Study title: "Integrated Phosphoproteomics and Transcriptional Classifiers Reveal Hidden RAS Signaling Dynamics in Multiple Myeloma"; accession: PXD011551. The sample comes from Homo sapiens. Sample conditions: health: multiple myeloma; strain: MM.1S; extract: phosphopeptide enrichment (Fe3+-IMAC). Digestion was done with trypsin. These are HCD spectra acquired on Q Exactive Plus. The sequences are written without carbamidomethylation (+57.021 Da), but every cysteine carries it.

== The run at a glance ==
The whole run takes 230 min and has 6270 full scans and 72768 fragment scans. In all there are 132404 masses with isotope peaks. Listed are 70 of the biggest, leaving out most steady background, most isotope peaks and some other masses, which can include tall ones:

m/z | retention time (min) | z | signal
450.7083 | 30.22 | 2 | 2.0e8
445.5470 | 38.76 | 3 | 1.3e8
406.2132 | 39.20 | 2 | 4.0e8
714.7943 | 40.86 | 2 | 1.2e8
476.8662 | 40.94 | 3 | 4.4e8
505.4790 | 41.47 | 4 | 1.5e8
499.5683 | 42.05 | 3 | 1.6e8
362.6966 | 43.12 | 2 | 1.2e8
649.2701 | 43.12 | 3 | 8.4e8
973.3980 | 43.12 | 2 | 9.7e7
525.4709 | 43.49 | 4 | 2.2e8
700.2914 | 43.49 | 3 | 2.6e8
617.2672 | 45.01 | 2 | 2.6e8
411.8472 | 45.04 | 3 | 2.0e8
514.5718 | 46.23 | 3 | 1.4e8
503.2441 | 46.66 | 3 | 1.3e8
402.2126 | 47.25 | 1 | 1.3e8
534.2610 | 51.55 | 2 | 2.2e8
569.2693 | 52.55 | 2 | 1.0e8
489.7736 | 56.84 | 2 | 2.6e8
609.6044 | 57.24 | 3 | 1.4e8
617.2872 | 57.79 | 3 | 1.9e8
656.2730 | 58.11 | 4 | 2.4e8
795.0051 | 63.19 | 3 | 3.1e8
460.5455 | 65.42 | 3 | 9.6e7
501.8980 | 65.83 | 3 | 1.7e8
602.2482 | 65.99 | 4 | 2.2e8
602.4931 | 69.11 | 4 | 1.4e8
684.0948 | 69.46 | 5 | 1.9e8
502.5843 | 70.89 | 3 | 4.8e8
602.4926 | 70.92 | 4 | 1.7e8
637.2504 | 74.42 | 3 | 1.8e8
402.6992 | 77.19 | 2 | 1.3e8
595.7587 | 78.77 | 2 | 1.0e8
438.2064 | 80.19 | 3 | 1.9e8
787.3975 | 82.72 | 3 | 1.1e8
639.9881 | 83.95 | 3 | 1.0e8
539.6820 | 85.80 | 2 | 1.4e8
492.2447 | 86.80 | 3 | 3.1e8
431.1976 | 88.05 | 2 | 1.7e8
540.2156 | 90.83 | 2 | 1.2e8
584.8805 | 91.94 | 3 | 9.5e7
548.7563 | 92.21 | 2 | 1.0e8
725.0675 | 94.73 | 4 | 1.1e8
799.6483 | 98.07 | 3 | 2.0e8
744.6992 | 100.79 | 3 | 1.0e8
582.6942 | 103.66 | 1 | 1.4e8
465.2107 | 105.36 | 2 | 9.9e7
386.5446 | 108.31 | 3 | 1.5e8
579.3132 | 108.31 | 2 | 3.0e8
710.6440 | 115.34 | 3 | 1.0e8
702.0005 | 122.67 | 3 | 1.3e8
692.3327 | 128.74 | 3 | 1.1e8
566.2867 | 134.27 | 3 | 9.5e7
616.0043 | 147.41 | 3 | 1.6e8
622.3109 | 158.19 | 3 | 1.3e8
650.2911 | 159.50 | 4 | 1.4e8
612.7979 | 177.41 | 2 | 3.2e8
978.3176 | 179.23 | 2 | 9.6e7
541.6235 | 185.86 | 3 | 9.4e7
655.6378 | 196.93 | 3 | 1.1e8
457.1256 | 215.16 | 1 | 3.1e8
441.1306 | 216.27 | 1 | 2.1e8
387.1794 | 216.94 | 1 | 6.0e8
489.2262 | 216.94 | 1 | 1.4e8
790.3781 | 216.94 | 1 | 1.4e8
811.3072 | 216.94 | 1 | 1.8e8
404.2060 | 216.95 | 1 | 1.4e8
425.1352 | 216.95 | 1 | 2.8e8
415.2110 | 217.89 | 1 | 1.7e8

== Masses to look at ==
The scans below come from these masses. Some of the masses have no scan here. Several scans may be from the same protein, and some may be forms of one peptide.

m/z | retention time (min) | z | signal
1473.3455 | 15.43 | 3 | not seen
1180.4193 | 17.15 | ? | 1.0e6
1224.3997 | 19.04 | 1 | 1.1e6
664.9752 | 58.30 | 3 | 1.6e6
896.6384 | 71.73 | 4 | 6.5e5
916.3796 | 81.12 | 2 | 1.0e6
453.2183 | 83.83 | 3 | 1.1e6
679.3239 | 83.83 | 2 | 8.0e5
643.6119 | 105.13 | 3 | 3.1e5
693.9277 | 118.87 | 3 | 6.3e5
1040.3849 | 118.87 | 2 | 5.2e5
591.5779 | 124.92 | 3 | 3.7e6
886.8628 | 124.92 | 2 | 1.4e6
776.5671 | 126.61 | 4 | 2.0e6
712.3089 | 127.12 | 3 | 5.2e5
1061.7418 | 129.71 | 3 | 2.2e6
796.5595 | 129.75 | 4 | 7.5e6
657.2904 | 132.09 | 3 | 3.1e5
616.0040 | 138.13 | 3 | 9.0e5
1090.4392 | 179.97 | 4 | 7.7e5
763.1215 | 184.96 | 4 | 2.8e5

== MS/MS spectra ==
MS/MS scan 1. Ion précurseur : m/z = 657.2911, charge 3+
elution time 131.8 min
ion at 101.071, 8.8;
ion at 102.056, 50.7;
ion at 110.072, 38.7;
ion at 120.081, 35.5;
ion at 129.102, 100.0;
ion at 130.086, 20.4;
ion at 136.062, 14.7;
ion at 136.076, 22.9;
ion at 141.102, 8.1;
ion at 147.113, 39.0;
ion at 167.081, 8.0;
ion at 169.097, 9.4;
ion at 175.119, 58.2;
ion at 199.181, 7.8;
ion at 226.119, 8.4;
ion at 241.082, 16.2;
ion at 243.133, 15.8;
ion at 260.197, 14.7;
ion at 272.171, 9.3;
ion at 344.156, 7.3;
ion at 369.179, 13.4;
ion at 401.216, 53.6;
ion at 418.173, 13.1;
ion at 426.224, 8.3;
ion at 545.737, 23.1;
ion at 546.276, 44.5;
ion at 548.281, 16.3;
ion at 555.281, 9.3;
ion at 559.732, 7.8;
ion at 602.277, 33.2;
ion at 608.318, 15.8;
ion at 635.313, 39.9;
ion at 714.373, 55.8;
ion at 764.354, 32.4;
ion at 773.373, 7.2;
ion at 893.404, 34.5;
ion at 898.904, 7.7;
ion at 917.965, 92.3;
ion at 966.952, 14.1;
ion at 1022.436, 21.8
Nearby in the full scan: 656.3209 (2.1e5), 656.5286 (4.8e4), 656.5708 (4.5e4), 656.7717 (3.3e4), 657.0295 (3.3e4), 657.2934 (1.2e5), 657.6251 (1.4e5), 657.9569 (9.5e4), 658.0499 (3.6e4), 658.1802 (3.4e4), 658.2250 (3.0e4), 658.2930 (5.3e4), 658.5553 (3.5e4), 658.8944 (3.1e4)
Fragment ions:
175.119	y1
401.216	y3
102.056	imm(E)
635.313	y5
120.081	imm(F)
893.404	y7
764.354	y6
1022.436	y8
548.281	y4
608.318	b5-H3PO4
369.179	b6-H3PO4(2+)
418.173	b6(2+)
101.071	imm(Q)
Top candidate: [-17.0265]-QRKT[+79.9663]EELEEESFPER, probability 99%
From: Thyroid hormone receptor-associated protein 3 (THRAP3, Q9Y2W1)

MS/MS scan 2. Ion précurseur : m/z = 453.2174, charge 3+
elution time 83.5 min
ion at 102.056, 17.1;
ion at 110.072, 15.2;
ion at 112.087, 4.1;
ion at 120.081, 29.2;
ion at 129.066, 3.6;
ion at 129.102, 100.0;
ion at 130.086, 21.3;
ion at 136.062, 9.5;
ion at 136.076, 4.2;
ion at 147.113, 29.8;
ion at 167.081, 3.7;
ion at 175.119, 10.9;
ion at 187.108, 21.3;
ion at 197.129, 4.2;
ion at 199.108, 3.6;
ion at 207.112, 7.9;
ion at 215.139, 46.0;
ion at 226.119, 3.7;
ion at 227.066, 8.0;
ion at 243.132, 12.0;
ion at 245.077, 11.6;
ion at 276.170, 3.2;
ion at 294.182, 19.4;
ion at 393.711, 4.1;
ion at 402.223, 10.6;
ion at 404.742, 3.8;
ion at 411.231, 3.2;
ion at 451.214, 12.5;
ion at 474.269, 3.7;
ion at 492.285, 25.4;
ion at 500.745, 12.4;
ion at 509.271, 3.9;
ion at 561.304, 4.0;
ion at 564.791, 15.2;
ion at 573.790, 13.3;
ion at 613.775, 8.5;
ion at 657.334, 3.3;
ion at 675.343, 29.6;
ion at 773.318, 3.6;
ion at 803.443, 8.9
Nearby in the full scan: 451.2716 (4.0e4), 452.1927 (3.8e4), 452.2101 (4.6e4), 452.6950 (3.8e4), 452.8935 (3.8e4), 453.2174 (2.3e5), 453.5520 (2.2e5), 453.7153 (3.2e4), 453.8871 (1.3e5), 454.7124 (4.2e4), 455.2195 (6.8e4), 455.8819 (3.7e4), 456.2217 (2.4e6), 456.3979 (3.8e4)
Fragment ions:
129.102	y1-H2O
215.139	a2
147.113	y1
675.343	y6-H3PO4
120.081	imm(F)
492.285	y4
130.086	y1-NH3
294.182	y2
102.056	imm(E)
573.790	y10-H3PO4(2+)
451.214	y7(2+)
500.745	y8(2+)
243.132	b2
245.077	ED internal
402.223	y7-H3PO4(2+)
803.443	y7-H3PO4
613.775	y10-H2O(2+)
227.066	ED-H2O internal
561.304	y5-H3PO4
509.271	y9-H3PO4(2+)
474.269	y4-H2O
199.108	PT internal
773.318	y6
276.170	y2-H2O
Top candidate: LEDVKNS[+79.9663]PTFK, probability 99%
From: Tumor protein D52 (TPD52, P55327)

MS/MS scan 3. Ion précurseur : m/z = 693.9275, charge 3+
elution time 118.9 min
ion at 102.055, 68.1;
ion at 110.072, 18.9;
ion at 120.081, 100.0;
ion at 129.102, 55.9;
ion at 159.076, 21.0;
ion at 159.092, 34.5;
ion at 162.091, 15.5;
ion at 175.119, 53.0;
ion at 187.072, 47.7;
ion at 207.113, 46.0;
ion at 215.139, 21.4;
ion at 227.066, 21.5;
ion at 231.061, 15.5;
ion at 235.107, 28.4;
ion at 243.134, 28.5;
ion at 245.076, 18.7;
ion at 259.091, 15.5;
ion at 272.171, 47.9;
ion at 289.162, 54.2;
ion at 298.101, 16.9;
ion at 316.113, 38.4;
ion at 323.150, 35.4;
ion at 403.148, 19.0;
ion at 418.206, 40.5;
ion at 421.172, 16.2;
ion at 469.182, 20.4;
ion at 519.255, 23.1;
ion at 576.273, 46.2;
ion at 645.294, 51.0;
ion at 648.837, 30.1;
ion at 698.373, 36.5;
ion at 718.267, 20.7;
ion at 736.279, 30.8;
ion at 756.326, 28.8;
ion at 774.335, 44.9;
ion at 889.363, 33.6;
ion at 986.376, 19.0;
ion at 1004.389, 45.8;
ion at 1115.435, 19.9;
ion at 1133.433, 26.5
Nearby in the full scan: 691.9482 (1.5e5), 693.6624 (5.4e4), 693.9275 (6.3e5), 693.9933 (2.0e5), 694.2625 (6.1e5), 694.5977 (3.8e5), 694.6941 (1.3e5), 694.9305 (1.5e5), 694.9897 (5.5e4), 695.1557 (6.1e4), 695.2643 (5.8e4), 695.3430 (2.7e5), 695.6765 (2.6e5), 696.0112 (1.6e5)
Fragment ions:
120.081	imm(F)
102.055	imm(E)
289.162	y2
175.119	y1
645.294	y6-H3PO4
187.072	GE internal
576.273	y5
207.113	a2
1004.389	y9-H3PO4
774.335	y7-H3PO4
418.206	y3
316.113	GEE internal
323.150	y6-H3PO4(2+)
889.363	y8-H3PO4
736.279	b7
243.134	EI internal
235.107	b2
1133.433	y10-H3PO4
519.255	y4
227.066	ED-H2O internal
215.139	EI-CO internal
159.076	GT internal
718.267	b7-H2O
403.148	SGEE internal
245.076	ED internal
421.172	b4
231.061	DD internal
259.091	EE internal
Top candidate: FSGEEGEIEDDES[+79.9663]GTENR, probability 99%
From: Thyroid hormone receptor-associated protein 3 (THRAP3, Q9Y2W1)

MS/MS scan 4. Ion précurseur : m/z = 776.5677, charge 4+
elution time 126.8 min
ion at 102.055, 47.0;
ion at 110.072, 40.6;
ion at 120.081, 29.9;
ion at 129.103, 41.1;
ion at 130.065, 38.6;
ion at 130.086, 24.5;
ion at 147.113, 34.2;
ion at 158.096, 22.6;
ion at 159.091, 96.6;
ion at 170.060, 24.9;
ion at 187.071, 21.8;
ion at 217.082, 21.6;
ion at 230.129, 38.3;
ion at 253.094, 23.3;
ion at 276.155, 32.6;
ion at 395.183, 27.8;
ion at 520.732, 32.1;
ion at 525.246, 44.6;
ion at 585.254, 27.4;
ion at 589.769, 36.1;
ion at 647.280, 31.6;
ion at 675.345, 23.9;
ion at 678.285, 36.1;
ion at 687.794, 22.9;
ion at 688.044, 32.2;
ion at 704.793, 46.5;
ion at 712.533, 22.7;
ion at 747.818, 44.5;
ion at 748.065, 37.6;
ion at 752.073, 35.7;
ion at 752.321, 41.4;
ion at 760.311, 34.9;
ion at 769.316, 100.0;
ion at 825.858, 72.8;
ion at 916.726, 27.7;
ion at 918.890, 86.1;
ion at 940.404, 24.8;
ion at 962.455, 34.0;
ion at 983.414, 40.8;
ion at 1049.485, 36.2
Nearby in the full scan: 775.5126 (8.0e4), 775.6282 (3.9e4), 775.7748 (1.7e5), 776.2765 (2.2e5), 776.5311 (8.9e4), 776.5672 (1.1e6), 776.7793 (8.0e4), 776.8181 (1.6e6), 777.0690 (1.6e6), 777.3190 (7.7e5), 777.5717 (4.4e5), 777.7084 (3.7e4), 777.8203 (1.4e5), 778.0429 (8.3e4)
Fragment ions:
769.316	y13(2+)
159.091	imm(W)
918.890	y16(2+)
825.858	y14(2+)
102.055	imm(E)
704.793	y12(2+)
525.246	y9(2+)
752.321	precursor-H3PO4(4+) isotope
129.103	y1-H2O
983.414	y17(2+)
110.072	imm(H)
230.129	a2
1049.485	y9
589.769	y10(2+)
678.285	b12-H3PO4(2+)
752.073	precursor-H3PO4(4+)
760.311	y13-H2O(2+)
147.113	y1
962.455	y8
276.155	y2
520.732	b9-H3PO4(2+)
647.280	y11(2+)
120.081	imm(F)
395.183	b3
585.254	b10-H3PO4(2+)
130.086	y1-NH3
675.345	y5
253.094	HD internal
187.071	GE internal
217.082	ES internal
Top candidate: WAHDKFS[+79.9663]GEEGEIEDDESGTENREEK, probability 99%
From: Thyroid hormone receptor-associated protein 3 (THRAP3, Q9Y2W1)

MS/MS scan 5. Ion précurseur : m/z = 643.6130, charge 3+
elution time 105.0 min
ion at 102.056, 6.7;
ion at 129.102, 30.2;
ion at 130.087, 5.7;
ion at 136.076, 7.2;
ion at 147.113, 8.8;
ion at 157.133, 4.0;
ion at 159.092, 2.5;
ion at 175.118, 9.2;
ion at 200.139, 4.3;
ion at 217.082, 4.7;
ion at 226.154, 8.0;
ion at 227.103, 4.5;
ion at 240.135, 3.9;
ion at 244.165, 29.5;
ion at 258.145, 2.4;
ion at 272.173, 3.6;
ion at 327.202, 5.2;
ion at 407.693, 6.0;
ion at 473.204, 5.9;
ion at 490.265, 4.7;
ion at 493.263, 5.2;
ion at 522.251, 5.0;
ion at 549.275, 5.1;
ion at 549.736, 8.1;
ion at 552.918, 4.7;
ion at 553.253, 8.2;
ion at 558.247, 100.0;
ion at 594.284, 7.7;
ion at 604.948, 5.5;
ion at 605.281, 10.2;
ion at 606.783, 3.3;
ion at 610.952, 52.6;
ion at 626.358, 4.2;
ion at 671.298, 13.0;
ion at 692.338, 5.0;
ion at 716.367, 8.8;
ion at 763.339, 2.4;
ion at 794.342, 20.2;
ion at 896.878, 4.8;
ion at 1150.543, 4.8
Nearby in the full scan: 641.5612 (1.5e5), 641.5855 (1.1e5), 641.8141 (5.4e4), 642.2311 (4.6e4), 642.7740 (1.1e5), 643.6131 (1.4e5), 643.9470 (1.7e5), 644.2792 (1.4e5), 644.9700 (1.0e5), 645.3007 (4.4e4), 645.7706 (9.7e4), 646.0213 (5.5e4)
Fragment ions:
558.247	b8(2+)
610.952	precursor-H3PO4(3+)
129.102	y1-H2O
244.165	y2
794.342	b12-H3PO4(2+)
671.298	b10(2+)
716.367	y6-H3PO4
147.113	y1
549.736	b8-NH3(2+)
226.154	y2-H2O
136.076	imm(Y)
102.056	imm(E)
407.693	b6(2+)
130.087	y1-NH3
327.202	y3-H3PO4
490.265	y4-H3PO4
227.103	PE internal
159.092	imm(W)
Top candidate: RNREEEWDPEYT[+79.9663]PK, probability 99%
From: Thyroid hormone receptor-associated protein 3 (THRAP3, Q9Y2W1)

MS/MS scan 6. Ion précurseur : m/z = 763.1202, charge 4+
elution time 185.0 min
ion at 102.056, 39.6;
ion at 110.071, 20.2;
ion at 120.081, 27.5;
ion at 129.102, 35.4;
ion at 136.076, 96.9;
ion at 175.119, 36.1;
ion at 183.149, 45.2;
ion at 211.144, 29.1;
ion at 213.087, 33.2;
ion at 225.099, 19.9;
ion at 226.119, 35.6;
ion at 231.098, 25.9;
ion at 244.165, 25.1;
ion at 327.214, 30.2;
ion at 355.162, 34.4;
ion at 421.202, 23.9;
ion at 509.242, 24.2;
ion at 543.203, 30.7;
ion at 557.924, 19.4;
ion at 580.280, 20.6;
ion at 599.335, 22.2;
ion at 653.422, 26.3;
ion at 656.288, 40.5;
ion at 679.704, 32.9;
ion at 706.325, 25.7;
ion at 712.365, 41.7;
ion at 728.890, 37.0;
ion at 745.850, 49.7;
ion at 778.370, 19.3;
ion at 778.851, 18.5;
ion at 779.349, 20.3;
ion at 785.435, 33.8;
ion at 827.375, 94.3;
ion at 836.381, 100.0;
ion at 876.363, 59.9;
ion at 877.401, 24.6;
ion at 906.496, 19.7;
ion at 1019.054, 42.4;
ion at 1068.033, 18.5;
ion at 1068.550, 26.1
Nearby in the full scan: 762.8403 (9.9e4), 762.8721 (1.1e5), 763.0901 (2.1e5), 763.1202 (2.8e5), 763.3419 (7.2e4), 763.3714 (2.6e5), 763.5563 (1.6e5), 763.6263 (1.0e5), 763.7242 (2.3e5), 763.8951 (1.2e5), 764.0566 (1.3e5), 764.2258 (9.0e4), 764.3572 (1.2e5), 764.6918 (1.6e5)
Fragment ions:
1019.054	y18-H3PO4(2+)
712.365	y18(3+)
656.288	PDSENI internal
102.056	a1
728.890	y13-H3PO4(2+)
175.119	y1
355.162	PQE internal
785.435	y14-H3PO4(2+)
543.203	PDSEN internal
327.214	y5(2+)
653.422	y5
231.098	a2
110.071	imm(H)
906.496	y16-H3PO4(2+)
1068.033	y18(2+)
Top candidate: EEPDSENIPQELLS[+79.9663]NLGHPESPPRKR selected as M+1, probability 45%; EEPDSENIPQELLSNLGHPES[+79.9663]PPRKR selected as M+1, probability 15%
Positional isomers that this scan does not fully resolve.
From: S-phase kinase-associated protein 2 (SKP2, Q13309), if the peptide is right

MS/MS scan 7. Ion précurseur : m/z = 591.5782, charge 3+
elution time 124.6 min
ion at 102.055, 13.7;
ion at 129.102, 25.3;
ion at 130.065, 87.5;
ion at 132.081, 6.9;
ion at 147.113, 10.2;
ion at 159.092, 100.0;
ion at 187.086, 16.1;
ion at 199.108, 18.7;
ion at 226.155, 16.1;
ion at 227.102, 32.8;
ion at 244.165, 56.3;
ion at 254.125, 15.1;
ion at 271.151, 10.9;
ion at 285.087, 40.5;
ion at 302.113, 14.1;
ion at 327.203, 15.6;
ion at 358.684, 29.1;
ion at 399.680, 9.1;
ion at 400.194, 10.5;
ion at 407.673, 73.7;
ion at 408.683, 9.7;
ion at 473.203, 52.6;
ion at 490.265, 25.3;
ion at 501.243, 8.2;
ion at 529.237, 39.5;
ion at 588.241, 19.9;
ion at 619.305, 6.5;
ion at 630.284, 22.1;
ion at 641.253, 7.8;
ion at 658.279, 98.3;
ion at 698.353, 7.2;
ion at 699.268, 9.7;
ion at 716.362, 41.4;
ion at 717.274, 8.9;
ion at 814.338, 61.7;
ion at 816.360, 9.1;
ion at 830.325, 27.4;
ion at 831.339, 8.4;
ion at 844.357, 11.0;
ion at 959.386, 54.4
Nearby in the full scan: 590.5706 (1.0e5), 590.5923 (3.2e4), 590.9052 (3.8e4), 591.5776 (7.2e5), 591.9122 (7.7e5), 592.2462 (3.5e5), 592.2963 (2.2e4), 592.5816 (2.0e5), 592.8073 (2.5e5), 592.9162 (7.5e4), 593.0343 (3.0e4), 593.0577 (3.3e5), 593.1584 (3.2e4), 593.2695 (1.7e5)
Fragment ions:
159.092	imm(W)
658.279	b5
407.673	y6(2+)
814.338	y6
244.165	y2
959.386	b7
716.362	y6-H3PO4
529.237	b4
227.102	PE internal
358.684	y6-H3PO4(2+)
129.102	y1-H2O
490.265	y4-H3PO4
630.284	a5
588.241	y4
199.108	PE-CO internal
226.155	y2-H2O
327.203	y3-H3PO4
254.125	b2-NH3
302.113	WD internal
102.055	imm(E)
844.357	b6
271.151	b2
400.194	b3
147.113	y1
699.268	y5-H2O
816.360	a6
501.243	a4
641.253	b5-NH3
619.305	y5-H3PO4
Top candidate: NREEEWDPEYT[+79.9663]PK, probability 99%
From: Thyroid hormone receptor-associated protein 3 (THRAP3, Q9Y2W1)

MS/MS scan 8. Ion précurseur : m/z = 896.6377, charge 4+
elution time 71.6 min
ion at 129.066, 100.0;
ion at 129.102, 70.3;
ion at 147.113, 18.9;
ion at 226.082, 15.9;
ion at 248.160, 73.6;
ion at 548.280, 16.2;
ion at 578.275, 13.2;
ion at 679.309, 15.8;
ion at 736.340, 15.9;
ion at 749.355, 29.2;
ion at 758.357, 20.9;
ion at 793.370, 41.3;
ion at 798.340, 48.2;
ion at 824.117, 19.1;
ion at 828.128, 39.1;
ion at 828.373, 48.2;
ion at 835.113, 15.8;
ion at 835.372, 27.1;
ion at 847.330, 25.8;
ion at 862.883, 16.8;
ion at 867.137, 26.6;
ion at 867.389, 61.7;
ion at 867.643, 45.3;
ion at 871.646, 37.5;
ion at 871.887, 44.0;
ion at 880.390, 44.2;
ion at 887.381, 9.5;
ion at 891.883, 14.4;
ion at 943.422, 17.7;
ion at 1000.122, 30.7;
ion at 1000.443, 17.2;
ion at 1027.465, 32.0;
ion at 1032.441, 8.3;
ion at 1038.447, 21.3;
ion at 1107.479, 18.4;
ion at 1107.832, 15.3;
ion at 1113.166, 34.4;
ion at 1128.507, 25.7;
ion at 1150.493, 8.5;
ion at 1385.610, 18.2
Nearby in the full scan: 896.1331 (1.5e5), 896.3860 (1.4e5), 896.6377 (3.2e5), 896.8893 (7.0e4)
Fragment ions:
248.160	y2
129.102	y1-H2O
828.373	b17-H3PO4(2+)
880.390	y9
793.370	y8
871.646	precursor-H3PO4(4+)
1027.465	y10
1128.507	y11
147.113	y1
1385.610	y13
943.422	y18(2+)
736.340	y7
891.883	precursor-NH3(4+)
578.275	y5
1150.493	y22(2+)
Top candidate: S[+79.9663]SSKDSRPSQAAGDNQGDEAKEQTFSGGTSQDTK selected as M+2, probability 30%; SS[+79.9663]SKDSRPSQAAGDNQGDEAKEQTFSGGTSQDTK selected as M+2, probability 15%; SSSKDS[+79.9663]RPSQAAGDNQGDEAKEQTFSGGTSQDTK selected as M+2, probability 15%; SSSKDSRPS[+79.9663]QAAGDNQGDEAKEQTFSGGTSQDTK selected as M+2, probability 15%
Positional isomers that this scan does not fully resolve.
From: Thyroid hormone receptor-associated protein 3 (THRAP3, Q9Y2W1), if the peptide is right

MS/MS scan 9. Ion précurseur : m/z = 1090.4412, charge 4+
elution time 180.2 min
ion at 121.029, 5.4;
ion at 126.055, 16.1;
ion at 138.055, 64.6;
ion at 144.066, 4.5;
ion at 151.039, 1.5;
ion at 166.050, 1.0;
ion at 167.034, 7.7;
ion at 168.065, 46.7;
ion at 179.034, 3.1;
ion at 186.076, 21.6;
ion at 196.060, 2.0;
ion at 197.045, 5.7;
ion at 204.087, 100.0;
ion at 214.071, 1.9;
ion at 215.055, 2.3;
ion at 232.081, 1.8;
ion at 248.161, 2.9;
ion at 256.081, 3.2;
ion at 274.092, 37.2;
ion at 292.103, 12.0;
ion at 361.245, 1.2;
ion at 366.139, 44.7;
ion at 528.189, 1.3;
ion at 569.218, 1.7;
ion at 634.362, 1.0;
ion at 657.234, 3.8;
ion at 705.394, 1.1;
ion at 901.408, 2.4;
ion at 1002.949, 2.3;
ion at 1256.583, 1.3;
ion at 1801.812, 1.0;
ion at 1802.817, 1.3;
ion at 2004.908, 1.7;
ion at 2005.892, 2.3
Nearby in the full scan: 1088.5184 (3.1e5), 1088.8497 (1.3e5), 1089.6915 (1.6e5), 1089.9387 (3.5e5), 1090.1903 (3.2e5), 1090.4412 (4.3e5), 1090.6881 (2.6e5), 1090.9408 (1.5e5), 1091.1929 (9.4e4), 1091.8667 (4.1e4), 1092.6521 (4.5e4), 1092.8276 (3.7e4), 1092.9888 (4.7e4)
Fragment ions:
204.087	ox HexNAc
138.055	ox HexNAc fragment
168.065	ox HexNAc-2H2O
366.139	ox HexHexNAc
186.076	ox HexNAc-H2O
144.066	ox HexNAc fragment
248.161	y2
901.408	Y0(2+)
1002.949	Y1(2+)
1256.583	y11
528.189	ox Hex2HexNAc
1802.817	Y0 isotope
361.245	y3
705.394	y6
1801.812	Y0
634.362	y5
Top candidate: TAVNCSSDFDACLITK, glycosylated (about 2556 Da of glycan, composition uncertain), taking the precursor as the M+1 isotope peak, probability 90%
From: CD59 glycoprotein (CD59, P13987)

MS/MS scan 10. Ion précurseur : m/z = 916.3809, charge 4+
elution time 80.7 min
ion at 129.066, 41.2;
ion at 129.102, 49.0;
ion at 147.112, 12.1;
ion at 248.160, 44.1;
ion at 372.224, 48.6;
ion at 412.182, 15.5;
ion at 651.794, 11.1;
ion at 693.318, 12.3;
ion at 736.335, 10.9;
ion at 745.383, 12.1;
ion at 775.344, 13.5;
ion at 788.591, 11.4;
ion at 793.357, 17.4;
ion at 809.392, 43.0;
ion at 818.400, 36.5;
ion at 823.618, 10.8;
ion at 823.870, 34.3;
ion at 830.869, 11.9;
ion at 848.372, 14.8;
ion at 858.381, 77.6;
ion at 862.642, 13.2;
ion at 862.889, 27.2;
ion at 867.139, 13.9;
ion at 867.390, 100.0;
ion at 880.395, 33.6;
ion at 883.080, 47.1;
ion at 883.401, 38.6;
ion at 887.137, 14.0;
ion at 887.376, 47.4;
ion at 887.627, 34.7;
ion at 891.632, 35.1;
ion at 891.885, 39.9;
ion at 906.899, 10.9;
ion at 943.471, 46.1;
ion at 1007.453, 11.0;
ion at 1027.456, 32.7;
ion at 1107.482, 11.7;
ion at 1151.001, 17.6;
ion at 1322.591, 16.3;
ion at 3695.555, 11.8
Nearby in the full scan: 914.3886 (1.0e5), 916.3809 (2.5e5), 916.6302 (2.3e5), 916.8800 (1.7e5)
Fragment ions:
129.102	y1-H2O
248.160	y2
891.885	precursor-H3PO4(4+) isotope
891.632	precursor-H3PO4(4+)
880.395	y9
1027.456	y10
793.357	y8
775.344	y8-H2O
693.318	y13(2+)
147.112	y1
1007.453	y19(2+)
736.335	y7
Top candidate: S[+79.9663]S[+79.9663]SKDSRPSQAAGDNQGDEAKEQTFSGGTSQDTK selected as M+1, probability 10%; S[+79.9663]SSKDSRPS[+79.9663]QAAGDNQGDEAKEQTFSGGTSQDTK selected as M+1, probability 10%; S[+79.9663]SS[+79.9663]KDSRPSQAAGDNQGDEAKEQTFSGGTSQDTK selected as M+1, probability 10%; S[+79.9663]SSKDS[+79.9663]RPSQAAGDNQGDEAKEQTFSGGTSQDTK selected as M+1, probability 10%
Positional isomers that this scan does not fully resolve.
From: Thyroid hormone receptor-associated protein 3 (THRAP3, Q9Y2W1), if the peptide is right

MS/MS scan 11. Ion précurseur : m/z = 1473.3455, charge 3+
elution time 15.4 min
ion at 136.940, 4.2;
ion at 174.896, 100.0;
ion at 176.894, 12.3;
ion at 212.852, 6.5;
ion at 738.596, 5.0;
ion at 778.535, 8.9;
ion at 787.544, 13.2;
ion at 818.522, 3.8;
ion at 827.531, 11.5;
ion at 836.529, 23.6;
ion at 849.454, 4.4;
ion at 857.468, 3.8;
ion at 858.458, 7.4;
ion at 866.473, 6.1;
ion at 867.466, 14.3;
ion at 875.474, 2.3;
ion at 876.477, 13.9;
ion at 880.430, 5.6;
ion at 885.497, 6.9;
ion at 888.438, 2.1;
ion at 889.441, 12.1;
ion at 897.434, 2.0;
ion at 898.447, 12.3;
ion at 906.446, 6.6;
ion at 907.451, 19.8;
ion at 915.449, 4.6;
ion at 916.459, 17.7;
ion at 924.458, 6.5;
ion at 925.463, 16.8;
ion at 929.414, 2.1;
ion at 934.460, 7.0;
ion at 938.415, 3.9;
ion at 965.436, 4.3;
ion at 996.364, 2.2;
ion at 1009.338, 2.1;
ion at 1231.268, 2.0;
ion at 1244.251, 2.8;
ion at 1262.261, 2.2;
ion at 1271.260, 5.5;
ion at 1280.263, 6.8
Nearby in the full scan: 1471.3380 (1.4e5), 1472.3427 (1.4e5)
Fragment ions: none made
Top candidate: not identified

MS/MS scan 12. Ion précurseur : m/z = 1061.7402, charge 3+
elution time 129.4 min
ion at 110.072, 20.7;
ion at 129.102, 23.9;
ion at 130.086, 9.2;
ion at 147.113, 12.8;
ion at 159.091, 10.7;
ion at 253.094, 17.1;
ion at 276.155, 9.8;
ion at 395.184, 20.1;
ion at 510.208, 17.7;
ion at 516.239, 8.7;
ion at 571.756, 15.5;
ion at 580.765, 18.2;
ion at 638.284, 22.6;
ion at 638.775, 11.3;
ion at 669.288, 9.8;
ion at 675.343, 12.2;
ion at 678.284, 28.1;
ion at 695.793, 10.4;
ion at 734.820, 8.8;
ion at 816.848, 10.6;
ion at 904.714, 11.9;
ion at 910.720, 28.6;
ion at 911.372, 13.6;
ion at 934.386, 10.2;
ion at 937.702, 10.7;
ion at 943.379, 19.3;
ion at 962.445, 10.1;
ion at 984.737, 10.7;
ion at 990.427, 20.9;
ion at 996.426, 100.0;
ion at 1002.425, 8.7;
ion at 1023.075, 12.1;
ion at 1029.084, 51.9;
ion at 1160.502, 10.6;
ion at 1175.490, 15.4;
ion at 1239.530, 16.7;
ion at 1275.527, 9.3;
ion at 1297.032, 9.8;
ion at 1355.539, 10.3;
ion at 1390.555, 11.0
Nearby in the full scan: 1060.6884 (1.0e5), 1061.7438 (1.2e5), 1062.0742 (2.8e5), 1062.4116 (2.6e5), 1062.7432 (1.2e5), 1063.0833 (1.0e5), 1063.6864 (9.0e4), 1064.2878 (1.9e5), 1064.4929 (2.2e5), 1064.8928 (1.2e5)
Against scan 4, this peptide measures about 79.96 Da heavier. Recurring here: scan 4's b3, y1, y2, y5 and y8.
Fragment ions:
1029.084	precursor-H3PO4(3+)
678.284	b12-H3PO4(2+)
129.102	y1-H2O
638.284	y11-H3PO4(2+)
110.072	imm(H)
395.184	b3
580.765	y10-H3PO4(2+)
510.208	b4
253.094	HD internal
147.113	y1
675.343	y5
1390.555	y12-H3PO4
159.091	imm(W)
1160.502	y10-H3PO4
816.848	y14-H3PO4(2+)
695.793	y12-H3PO4(2+)
962.445	y8
276.155	y2
1275.527	y11-H3PO4
130.086	y1-NH3
734.820	b13-H3PO4(2+)
516.239	y9-H3PO4(2+)
Top candidate: WAHDKFS[+79.9663]GEEGEIEDDES[+79.9663]GTENREEK, probability 85%
From: Thyroid hormone receptor-associated protein 3 (THRAP3, Q9Y2W1)

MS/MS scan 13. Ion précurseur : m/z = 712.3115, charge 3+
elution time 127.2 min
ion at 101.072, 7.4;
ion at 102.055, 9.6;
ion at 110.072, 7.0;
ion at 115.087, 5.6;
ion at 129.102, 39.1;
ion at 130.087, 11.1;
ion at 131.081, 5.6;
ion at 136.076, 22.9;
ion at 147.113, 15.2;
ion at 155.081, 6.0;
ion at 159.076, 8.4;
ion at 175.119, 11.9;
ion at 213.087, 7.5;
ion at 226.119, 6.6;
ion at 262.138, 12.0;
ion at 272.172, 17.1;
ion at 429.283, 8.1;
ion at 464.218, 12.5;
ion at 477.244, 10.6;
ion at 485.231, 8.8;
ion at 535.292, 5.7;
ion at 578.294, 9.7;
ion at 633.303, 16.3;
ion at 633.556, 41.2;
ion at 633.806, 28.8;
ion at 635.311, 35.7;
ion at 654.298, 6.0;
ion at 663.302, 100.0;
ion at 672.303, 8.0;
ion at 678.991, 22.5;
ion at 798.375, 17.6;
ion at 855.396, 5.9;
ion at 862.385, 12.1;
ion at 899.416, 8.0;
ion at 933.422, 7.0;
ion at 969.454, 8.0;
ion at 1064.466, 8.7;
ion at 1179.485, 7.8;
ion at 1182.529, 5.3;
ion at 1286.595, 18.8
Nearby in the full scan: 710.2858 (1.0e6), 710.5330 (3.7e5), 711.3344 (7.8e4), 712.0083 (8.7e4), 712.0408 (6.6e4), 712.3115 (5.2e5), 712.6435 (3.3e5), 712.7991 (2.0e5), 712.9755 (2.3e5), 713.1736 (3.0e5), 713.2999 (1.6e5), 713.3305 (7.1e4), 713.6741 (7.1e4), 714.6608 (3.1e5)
Fragment ions:
635.311	y7
136.076	imm(Y)
798.375	y8
175.119	y1
477.244	y5
578.294	y6
102.055	imm(E)
159.076	b2
899.416	y9
855.396	b8-H3PO4
131.081	a2
1182.529	y12
Top candidate: ASES[+79.9663]SKPWPDATYGTGSASR, probability 45%; ASESS[+79.9663]KPWPDATYGTGSASR, probability 40%
Positional isomers that this scan does not fully resolve.
From: Thyroid hormone receptor-associated protein 3 (THRAP3, Q9Y2W1)

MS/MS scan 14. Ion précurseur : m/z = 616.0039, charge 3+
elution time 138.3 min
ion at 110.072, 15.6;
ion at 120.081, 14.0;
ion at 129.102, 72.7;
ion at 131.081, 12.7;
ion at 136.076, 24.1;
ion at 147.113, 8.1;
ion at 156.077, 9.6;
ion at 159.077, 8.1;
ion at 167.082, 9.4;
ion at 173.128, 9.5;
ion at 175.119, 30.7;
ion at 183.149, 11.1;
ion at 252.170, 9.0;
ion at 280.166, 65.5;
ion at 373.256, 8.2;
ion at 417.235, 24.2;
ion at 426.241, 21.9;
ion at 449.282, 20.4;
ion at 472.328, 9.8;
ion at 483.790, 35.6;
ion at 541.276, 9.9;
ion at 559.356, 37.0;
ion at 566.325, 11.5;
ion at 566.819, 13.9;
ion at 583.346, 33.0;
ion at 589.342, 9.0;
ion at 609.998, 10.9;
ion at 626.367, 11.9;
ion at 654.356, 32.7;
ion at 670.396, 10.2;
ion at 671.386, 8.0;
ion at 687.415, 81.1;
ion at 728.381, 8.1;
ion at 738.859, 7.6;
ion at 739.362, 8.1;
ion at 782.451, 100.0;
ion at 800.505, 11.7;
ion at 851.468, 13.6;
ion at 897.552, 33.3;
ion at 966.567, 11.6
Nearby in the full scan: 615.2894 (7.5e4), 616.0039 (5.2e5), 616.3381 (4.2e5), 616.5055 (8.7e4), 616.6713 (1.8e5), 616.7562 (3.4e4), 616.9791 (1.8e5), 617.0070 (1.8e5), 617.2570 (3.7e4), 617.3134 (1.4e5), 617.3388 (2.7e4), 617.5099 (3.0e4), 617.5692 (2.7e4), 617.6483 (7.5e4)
Fragment ions:
782.451	b7
687.415	y6
559.356	y5
483.790	y9-H3PO4(2+)
897.552	y8
583.346	precursor-H3PO4(3+)
654.356	b6
175.119	y1
426.241	b8-H3PO4(2+)
449.282	y8(2+)
851.468	b8-H3PO4
626.367	a6
800.505	y7
966.567	y9-H3PO4
609.998	precursor-H2O(3+)
670.396	y6-NH3
541.276	b5
472.328	y4
373.256	y3
728.381	b13-H2O(2+)
Top candidate: ERSPALKS[+79.9663]PLQSVVVR, probability 99%
From: Thyroid hormone receptor-associated protein 3 (THRAP3, Q9Y2W1)

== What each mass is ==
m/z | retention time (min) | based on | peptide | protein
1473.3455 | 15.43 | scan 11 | unassigned | -
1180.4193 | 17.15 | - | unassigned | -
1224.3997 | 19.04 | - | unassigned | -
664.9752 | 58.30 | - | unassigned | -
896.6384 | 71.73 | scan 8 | S[+79.9663]SSKDSRPSQAAGDNQGDEAKEQTFSGGTSQDTK selected as M+2 (only a guess) | THRAP3, if the peptide is right
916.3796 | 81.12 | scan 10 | S[+79.9663]S[+79.9663]SKDSRPSQAAGDNQGDEAKEQTFSGGTSQDTK selected as M+1 (only a guess) | THRAP3, if the peptide is right
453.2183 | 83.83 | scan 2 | LEDVKNS[+79.9663]PTFK | TPD52
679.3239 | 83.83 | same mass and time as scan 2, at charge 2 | LEDVKNS[+79.9663]PTFK | TPD52
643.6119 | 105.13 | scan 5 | RNREEEWDPEYT[+79.9663]PK | THRAP3
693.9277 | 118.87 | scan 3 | FSGEEGEIEDDES[+79.9663]GTENR | THRAP3
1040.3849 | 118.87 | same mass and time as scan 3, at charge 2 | FSGEEGEIEDDES[+79.9663]GTENR | THRAP3
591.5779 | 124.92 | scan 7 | NREEEWDPEYT[+79.9663]PK | THRAP3
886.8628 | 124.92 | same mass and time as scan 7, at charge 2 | NREEEWDPEYT[+79.9663]PK | THRAP3
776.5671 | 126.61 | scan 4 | WAHDKFS[+79.9663]GEEGEIEDDESGTENREEK | THRAP3
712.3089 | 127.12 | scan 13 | ASES[+79.9663]SKPWPDATYGTGSASR (site uncertain) | THRAP3
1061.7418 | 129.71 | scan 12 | WAHDKFS[+79.9663]GEEGEIEDDES[+79.9663]GTENREEK | THRAP3
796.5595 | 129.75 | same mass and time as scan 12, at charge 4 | WAHDKFS[+79.9663]GEEGEIEDDES[+79.9663]GTENREEK | THRAP3
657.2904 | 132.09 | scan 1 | [-17.0265]-QRKT[+79.9663]EELEEESFPER | THRAP3
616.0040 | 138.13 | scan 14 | ERSPALKS[+79.9663]PLQSVVVR | THRAP3
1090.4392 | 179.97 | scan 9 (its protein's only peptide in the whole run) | TAVNCSSDFDACLITK, glycosylated (about 2556 Da of glycan, composition uncertain), taking the precursor as the M+1 isotope peak | CD59 (rests on one peptide)
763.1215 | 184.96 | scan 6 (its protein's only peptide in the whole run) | EEPDSENIPQELLS[+79.9663]NLGHPESPPRKR selected as M+1 (only a guess) | SKP2, if the peptide is right (rests on one peptide)

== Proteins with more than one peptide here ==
- Scans 1, 3, 4, 5, 7, 12, 13 and 14: 7 peptides of Thyroid hormone receptor-associated protein 3 (THRAP3, Q9Y2W1). These scans cover residues 216-235, 246-261, 484-498, 863-876 and 922-947 of its 955 residues. Scans 8 and 10 may belong here too.